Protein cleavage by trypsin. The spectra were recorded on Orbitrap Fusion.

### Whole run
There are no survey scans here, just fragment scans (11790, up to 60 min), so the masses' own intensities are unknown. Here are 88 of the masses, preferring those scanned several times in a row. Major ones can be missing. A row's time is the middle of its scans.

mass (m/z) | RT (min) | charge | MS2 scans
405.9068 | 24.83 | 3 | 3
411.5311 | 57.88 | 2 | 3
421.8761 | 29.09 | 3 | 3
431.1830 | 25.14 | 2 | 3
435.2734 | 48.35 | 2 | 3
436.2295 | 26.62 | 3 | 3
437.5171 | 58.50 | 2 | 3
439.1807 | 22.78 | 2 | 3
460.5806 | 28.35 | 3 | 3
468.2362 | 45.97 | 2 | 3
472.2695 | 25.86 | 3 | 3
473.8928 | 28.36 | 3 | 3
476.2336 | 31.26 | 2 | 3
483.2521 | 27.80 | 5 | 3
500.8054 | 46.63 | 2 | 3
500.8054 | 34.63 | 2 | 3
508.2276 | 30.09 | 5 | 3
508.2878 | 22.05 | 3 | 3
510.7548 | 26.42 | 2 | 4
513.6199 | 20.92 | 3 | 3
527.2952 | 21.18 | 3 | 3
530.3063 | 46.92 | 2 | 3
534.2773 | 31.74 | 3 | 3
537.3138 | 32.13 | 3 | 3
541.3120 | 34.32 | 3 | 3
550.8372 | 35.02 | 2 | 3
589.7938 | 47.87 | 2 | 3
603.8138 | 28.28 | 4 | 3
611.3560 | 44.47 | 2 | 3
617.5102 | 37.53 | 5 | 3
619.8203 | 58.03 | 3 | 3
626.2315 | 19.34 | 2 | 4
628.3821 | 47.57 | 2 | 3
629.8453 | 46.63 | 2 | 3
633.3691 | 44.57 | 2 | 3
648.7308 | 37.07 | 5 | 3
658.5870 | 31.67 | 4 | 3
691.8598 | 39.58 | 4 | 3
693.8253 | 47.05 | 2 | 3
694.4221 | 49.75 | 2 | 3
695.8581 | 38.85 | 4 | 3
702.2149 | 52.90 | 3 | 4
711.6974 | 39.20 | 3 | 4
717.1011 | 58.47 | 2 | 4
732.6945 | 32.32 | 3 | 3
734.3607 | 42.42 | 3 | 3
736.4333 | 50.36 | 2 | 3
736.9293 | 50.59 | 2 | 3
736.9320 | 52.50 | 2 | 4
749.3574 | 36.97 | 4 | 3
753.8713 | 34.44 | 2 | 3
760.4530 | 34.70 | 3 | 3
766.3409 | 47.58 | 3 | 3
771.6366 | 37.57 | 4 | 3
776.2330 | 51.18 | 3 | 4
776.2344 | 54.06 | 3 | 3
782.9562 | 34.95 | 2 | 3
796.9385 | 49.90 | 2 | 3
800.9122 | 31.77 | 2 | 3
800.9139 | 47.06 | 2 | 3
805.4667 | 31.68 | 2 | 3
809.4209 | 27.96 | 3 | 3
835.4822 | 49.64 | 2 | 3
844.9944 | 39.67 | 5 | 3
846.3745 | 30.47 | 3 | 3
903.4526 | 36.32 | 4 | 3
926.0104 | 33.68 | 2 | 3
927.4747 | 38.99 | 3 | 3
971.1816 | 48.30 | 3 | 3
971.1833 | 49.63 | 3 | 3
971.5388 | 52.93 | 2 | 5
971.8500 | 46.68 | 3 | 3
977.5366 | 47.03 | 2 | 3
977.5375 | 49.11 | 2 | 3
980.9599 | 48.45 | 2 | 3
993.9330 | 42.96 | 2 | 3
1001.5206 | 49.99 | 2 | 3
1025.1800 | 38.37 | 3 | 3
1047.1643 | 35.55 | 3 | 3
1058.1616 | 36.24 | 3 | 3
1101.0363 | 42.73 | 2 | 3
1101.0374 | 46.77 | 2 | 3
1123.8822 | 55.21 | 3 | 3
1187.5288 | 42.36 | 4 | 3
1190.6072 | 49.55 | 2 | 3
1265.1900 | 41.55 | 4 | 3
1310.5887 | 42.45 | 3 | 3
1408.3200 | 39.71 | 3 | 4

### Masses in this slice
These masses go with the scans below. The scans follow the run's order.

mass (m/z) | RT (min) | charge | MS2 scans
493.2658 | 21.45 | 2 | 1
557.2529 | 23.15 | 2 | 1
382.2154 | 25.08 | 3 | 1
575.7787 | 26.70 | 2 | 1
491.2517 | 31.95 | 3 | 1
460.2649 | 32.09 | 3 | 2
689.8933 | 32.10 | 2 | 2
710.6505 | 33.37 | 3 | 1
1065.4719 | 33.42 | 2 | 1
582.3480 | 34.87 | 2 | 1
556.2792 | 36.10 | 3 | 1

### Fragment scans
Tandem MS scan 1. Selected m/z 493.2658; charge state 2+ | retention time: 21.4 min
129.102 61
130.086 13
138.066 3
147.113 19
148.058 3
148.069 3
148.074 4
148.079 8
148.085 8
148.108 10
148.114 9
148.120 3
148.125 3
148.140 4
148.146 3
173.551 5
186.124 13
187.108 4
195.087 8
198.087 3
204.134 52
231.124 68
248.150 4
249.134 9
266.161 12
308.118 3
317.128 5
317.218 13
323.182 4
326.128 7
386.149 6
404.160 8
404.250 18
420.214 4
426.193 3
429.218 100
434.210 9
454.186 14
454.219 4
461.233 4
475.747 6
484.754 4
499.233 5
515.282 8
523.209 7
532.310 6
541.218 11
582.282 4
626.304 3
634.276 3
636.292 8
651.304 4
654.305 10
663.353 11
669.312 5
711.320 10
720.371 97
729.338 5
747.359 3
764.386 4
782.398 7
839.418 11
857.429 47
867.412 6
Ranking:
#1 KHGMQSLGK	very strong, 99%
Peak labels: y1 +K at 147.11, y2 +G at 204.13, y3 +L at 317.22, y4 +S at 404.25, y5 +Q at 532.31, y6 +M at 663.35, y7 +G at 720.37, y8 +H at 857.43, y8²⁺ at 429.22, b2 +KH at 266.16, b3 +G at 323.18, b4 +M at 454.22, b5 +Q at 582.28, b6 +S at 669.31, b7 +L at 782.40, b8 +G at 839.42, b8²⁺ at 420.21, y1-H2O at 129.10, y1-NH3 at 130.09, y2-H2O at 186.12, y2-NH3 at 187.11, y5-NH3 at 515.28, b2-H2O at 248.15, b2-NH3 at 249.13, b6-H2O at 651.30, b7-H2O at 764.39, precursor-NH3²⁺ at 484.75, internal HG at 195.09, internal GMQ at 317.13, internal HGM at 326.13, internal GMQS at 404.16, internal HGMQ at 454.19

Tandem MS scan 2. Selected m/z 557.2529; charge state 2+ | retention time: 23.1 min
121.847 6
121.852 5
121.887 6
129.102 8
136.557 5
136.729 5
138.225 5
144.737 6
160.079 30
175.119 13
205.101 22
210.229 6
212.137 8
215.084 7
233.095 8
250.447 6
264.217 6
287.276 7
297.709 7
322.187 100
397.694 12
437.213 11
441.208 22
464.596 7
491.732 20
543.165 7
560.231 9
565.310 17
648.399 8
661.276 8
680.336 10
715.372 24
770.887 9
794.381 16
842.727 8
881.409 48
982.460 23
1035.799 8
Ranking:
#1 MTSNDKDFR	very strong, 99%
Peak labels: y1 +R at 175.12, y2 +F at 322.19, y3 +D at 437.21, y4 +K at 565.31, y5 +D at 680.34, y6 +N at 794.38, y6²⁺ at 397.69, y7 +S at 881.41, y7²⁺ at 441.21, y8 +T at 982.46, y8²⁺ at 491.73, b2 +MT at 233.10, b2-H2O at 215.08, a2 at 205.10

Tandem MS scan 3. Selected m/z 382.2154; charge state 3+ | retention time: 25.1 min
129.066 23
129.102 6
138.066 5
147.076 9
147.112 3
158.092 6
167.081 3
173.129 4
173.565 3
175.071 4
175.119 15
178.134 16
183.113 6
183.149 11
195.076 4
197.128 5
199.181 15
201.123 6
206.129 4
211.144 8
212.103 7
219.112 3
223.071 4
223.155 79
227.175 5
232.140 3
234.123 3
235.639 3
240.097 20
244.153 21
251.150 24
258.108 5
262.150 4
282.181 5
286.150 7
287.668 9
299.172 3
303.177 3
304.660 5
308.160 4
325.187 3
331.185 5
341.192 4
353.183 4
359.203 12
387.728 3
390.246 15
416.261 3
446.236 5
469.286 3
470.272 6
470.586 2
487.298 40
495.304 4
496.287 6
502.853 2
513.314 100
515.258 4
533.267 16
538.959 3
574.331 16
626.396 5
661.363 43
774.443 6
Ranking:
#1 EQLLSSPSRK	very strong, 99%
Peak labels: y1 +K at 147.11, y3 +SR at 390.25, y4 +P at 487.30, y4²⁺ at 244.15, y5 +S at 574.33, y5²⁺ at 287.67, y6 +S at 661.36, y6²⁺ at 331.19, y7 +L at 774.44, y7²⁺ at 387.73, b2 +EQ at 258.11, y1-H2O at 129.10, y4-H2O at 469.29, y4-NH3 at 470.27, y4-NH3²⁺ at 235.64, b2-H2O at 240.10, b3-H2O at 353.18, internal PSR at 341.19
Likely interfering peptide: HIPIAGR (2+), giving y1 at 175.12, y2 at 232.14, b2 at 251.15, y3 at 303.18, y4 at 416.26, y5 at 513.31, y6 at 626.40

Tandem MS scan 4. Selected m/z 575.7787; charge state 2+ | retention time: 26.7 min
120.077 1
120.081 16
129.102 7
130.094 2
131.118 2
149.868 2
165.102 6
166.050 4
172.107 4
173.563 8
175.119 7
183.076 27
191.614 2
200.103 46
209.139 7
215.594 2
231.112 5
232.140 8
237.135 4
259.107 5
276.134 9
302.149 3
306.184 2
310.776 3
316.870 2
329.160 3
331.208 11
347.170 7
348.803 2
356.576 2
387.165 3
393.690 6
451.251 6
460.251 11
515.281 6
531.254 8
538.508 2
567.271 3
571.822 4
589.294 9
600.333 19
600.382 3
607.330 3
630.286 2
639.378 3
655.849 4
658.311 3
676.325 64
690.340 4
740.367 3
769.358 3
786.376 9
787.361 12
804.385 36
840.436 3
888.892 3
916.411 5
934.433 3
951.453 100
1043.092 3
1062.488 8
Ranking:
#1 AQFQSEEVGR	very strong, 99%
Peak labels: y1 +R at 175.12, y2 +G at 232.14, y3 +V at 331.21, y4 +E at 460.25, y5 +E at 589.29, y6 +S at 676.33, y7 +Q at 804.39, y8 +F at 951.45, b2 +AQ at 200.10, b3 +F at 347.17, y6-H2O at 658.31, y7-H2O at 786.38, y7-NH3 at 787.36, y7-H2O²⁺ at 393.69, y8-NH3 at 934.43, y9-NH3 at 1062.49, y9-H2O²⁺ at 531.25, b2-NH3 at 183.08, b3-H2O at 329.16, a2 at 172.11, internal QF at 276.13, F immonium at 120.08

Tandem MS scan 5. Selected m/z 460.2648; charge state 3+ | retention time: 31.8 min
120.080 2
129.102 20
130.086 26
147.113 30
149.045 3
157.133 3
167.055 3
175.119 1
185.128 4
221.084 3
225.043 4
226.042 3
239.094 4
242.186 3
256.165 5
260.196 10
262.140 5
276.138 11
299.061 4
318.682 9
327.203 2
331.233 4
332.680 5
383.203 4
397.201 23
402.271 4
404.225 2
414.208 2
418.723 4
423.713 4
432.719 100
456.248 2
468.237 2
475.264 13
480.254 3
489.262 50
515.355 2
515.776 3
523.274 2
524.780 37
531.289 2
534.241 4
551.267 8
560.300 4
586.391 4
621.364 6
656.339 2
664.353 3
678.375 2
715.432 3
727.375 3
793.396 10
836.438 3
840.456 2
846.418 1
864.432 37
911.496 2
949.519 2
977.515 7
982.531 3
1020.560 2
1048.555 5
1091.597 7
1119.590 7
Ranking:
#1 HGRAEIEALAALK	very strong, 99%
Peak labels: y1 +K at 147.11, y2 +L at 260.20, y3 +A at 331.23, y4 +A at 402.27, y5 +L at 515.36, y6 +A at 586.39, y7 +E at 715.43, y12²⁺ at 621.36, b5 at 551.27, b5²⁺ at 276.14, b6 +I at 664.35, b6²⁺ at 332.68, b7 +E at 793.40, b7²⁺ at 397.20, b8 +A at 864.43, b8²⁺ at 432.72, b9 +L at 977.52, b9²⁺ at 489.26, b10 +A at 1048.56, b10²⁺ at 524.78, b11 +A at 1119.59, b11²⁺ at 560.30, y1-H2O at 129.10, y1-NH3 at 130.09, y2-H2O at 242.19, b5-NH3 at 534.24, b8-H2O at 846.42, b8-H2O²⁺ at 423.71, b9-H2O²⁺ at 480.25, b10-H2O²⁺ at 515.78, a5 at 523.27, a8 at 836.44, a9 at 949.52, a10 at 1020.56, a11 at 1091.60, internal AL-CO at 157.13, internal AL at 185.13, internal ALA at 256.17, internal ALAA at 327.20, internal GRAE at 414.21

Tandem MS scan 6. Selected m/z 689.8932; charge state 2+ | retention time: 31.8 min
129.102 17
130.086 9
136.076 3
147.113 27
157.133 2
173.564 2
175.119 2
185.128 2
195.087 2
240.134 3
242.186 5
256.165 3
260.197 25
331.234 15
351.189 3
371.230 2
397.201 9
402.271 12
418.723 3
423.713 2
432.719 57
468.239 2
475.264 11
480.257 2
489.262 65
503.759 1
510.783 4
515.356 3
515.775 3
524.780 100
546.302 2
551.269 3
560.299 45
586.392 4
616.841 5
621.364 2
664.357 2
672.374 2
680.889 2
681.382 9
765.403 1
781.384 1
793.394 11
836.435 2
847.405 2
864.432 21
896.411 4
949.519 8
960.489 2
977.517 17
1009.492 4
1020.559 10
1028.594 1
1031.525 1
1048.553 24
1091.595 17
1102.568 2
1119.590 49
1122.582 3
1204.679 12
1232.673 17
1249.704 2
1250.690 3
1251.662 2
Same neutral mass as scan 5, in a different charge state and at about the same time. Shared peaks include that scan's b11²⁺, y1, y2, y3, y4, y5, y6 and y12²⁺.
Ranking:
#1 HGRAEIEALAALK	very strong, 99%
Peak labels: y1 +K at 147.11, y2 +L at 260.20, y3 +A at 331.23, y4 +A at 402.27, y5 +L at 515.36, y6 +A at 586.39, y10 at 1028.59, y12²⁺ +GR at 621.36, b2 +HG at 195.09, b3 +R at 351.19, b5 +AE at 551.27, b6 +I at 664.36, b7 +E at 793.39, b7²⁺ at 397.20, b8 +A at 864.43, b8²⁺ at 432.72, b9 +L at 977.52, b9²⁺ at 489.26, b10 +A at 1048.55, b10²⁺ at 524.78, b11 +A at 1119.59, b11²⁺ at 560.30, b12 +L at 1232.67, b12²⁺ at 616.84, y1-H2O at 129.10, y1-NH3 at 130.09, y2-H2O at 242.19, b8-NH3 at 847.41, b8-H2O²⁺ at 423.71, b9-NH3 at 960.49, b9-H2O²⁺ at 480.26, b10-NH3 at 1031.53, b10-H2O²⁺ at 515.78, b11-NH3 at 1102.57, a7 at 765.40, a8 at 836.44, a9 at 949.52, a10 at 1020.56, a11 at 1091.60, a12 at 1204.68, precursor-H2O²⁺ at 680.89, precursor-NH3²⁺ at 681.38, internal AL-CO at 157.13, internal AL at 185.13, internal ALA at 256.17

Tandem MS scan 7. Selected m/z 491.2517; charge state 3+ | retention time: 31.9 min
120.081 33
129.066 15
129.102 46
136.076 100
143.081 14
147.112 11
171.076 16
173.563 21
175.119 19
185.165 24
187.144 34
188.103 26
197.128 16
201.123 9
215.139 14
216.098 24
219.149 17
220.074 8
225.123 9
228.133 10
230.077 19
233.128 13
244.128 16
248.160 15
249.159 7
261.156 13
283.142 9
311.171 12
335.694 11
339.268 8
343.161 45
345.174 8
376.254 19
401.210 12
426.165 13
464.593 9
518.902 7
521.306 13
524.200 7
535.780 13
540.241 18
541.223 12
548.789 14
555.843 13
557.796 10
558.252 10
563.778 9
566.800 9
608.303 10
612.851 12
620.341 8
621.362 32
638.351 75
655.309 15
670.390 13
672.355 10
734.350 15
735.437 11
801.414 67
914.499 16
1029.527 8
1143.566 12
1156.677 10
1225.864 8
Ranking:
#1 NTLNDIYFDKTK	very strong, 99%
Peak labels: y1 +K at 147.11, y2 +T at 248.16, y3 +K at 376.25, y5 +FD at 638.35, y6 +Y at 801.41, y6²⁺ at 401.21, y7 +I at 914.50, y8 +D at 1029.53, y9 +N at 1143.57, b2 +NT at 216.10, b5 +LND at 558.25, y1-H2O at 129.10, y5-H2O at 620.34, y9-NH3²⁺ at 563.78, b3-H2O at 311.17, b5-H2O at 540.24, b5-NH3 at 541.22, a2 at 188.10, internal TL-CO at 187.14, internal TL-H2O at 197.13, internal TL at 215.14, internal LN at 228.13, internal ND at 230.08, internal DK at 244.13, internal LND at 343.16, internal DKT at 345.17, internal YFD at 426.17, F immonium at 120.08, Y immonium at 136.08

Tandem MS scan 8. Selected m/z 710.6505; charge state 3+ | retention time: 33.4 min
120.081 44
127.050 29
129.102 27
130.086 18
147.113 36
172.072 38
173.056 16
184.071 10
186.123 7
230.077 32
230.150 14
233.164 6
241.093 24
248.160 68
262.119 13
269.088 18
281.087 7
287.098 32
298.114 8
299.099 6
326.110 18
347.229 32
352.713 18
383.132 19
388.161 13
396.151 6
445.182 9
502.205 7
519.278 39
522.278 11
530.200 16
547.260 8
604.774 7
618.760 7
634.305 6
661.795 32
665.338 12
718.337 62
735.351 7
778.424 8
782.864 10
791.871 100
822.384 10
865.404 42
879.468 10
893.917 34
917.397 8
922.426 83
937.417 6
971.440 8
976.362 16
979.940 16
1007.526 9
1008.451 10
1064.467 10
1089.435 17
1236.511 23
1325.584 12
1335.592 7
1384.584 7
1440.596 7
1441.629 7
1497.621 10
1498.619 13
Ranking:
#1 GGGDGGFFLNDRDSTDGDVTK	very strong, 99%
Peak labels: y1 +K at 147.11, y2 +T at 248.16, y3 +V at 347.23, y5 +GD at 519.28, y6 +D at 634.31, y7 +T at 735.35, y8 +S at 822.38, y9 +D at 937.42, y10²⁺ +R at 547.26, y11²⁺ +D at 604.77, y12²⁺ +N at 661.80, y13²⁺ +L at 718.34, y14²⁺ +F at 791.87, y15²⁺ +F at 865.40, y16²⁺ +G at 893.92, y17²⁺ +G at 922.43, y18²⁺ +D at 979.94, y19²⁺ +G at 1008.45, b3 +GGG at 172.07, b4 +D at 287.10, y1-H2O at 129.10, y1-NH3 at 130.09, y2-H2O at 230.15, y14-H2O²⁺ at 782.86, b4-H2O at 269.09, b5-H2O at 326.11, b6-H2O at 383.13, b7-H2O at 530.20, internal GD at 173.06, internal ND at 230.08, internal GGF at 262.12, F immonium at 120.08
Likely interfering peptide: LGDEQTLQQFSR (2+), giving y5 at 665.34, y6 at 778.42, y7 at 879.47, y8 at 1007.53

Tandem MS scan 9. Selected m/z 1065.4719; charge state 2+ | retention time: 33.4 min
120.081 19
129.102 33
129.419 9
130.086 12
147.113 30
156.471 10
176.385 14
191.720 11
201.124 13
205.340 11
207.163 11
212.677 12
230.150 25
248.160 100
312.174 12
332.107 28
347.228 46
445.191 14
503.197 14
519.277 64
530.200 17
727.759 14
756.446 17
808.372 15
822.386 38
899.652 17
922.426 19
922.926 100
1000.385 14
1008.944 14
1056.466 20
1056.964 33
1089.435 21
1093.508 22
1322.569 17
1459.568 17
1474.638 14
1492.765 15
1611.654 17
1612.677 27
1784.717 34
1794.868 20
Same neutral mass as scan 8, in a different charge state and at about the same time. Shared peaks include that scan's y1, y2, y3, y5, y8 and y17²⁺.
Ranking:
#1 GGGDGGFFLNDRDSTDGDVTK	strong, 90%
Peak labels: y1 +K at 147.11, y2 +T at 248.16, y3 +V at 347.23, y5 +GD at 519.28, y8 +STD at 822.39, y10 +RD at 1093.51, y12 +ND at 1322.57, y17²⁺ at 922.43, b16 at 1611.65, y1-H2O at 129.10, y1-NH3 at 130.09, y2-H2O at 230.15, b7-H2O at 530.20, precursor-H2O²⁺ at 1056.47, precursor-NH3²⁺ at 1056.96, internal VT at 201.12, F immonium at 120.08

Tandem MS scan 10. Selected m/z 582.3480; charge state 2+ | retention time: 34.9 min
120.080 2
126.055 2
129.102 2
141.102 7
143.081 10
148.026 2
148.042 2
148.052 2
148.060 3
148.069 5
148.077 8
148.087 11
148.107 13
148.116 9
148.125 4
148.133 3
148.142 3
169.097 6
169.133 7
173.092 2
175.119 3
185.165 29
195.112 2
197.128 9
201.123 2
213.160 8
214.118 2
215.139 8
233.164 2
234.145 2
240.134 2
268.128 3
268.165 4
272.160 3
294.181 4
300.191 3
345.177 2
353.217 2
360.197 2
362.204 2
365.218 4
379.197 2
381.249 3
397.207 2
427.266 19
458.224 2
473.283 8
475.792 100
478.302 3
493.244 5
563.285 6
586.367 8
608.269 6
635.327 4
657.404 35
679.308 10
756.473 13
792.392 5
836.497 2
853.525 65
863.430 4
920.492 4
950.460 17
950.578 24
Ranking:
#1 AAAPPVAILNAR	very strong, 99%
Peak labels: y1 +R at 175.12, y3 +NA at 360.20, y4 +L at 473.28, y5 +I at 586.37, y6 +A at 657.40, y7 +V at 756.47, y8 +P at 853.53, y8²⁺ at 427.27, y9 +P at 950.58, y9²⁺ at 475.79, b2 +AA at 143.08, b3 +A at 214.12, y8-NH3 at 836.50, internal AP-CO at 141.10, internal AP at 169.10, internal PV-CO at 169.13, internal PP at 195.11, internal PV at 197.13, internal AAP at 240.13, internal PVA at 268.17, internal PPV at 294.18, internal APPV at 365.22, internal PVAI at 381.25, internal PPVAI at 478.30
Likely interfering peptide: VISALADMQSK (2+), giving b2 at 213.16, y2 at 234.15, b3 at 300.19, y3 at 362.20, y4 at 493.24, y5 at 608.27, y6 at 679.31, y7 at 792.39, y8 at 863.43, y9 at 950.46

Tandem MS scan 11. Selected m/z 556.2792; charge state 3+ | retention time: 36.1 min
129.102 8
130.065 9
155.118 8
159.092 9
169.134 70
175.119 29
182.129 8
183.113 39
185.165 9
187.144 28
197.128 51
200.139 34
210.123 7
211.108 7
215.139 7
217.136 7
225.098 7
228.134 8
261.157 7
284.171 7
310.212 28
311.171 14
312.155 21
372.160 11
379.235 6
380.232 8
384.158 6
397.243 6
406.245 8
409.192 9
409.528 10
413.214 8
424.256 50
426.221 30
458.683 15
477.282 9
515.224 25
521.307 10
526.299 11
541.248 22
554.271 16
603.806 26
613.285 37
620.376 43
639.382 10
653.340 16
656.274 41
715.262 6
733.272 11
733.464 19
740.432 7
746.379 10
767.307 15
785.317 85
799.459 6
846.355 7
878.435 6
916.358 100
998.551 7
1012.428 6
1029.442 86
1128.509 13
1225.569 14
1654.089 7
Ranking:
#1 QVTLPVLMEDDNHR	very strong, 99%
Peak labels: y1 +R at 175.12, y3 +NH at 426.22, y4 +D at 541.25, y5 +D at 656.27, y6 +E at 785.32, y7 +M at 916.36, y7²⁺ at 458.68, y8 +L at 1029.44, y8²⁺ at 515.22, y9 +V at 1128.51, y10 +P at 1225.57, y10²⁺ at 613.29, b2 +QV at 228.13, y3-NH3 at 409.19, y6-H2O at 767.31, y6-H2O²⁺ at 384.16, b2-H2O at 210.12, b2-NH3 at 211.11, b3-H2O at 311.17, b3-NH3 at 312.16, b4-H2O at 424.26, b5-H2O at 521.31, b6-H2O at 620.38, b7-H2O at 733.46, a2 at 200.14, internal PV-CO at 169.13, internal TL-CO at 187.14, internal PV at 197.13, internal TL at 215.14, internal LPV at 310.21

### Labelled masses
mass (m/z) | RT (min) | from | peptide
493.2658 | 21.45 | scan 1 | KHGMQSLGK
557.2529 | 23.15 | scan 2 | MTSNDKDFR
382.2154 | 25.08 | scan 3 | EQLLSSPSRK
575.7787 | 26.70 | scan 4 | AQFQSEEVGR
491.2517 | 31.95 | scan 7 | NTLNDIYFDKTK
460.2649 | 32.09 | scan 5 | HGRAEIEALAALK
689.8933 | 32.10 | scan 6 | HGRAEIEALAALK
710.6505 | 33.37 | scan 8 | GGGDGGFFLNDRDSTDGDVTK
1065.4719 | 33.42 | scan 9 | GGGDGGFFLNDRDSTDGDVTK
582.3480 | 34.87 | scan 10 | AAAPPVAILNAR
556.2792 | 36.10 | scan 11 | QVTLPVLMEDDNHR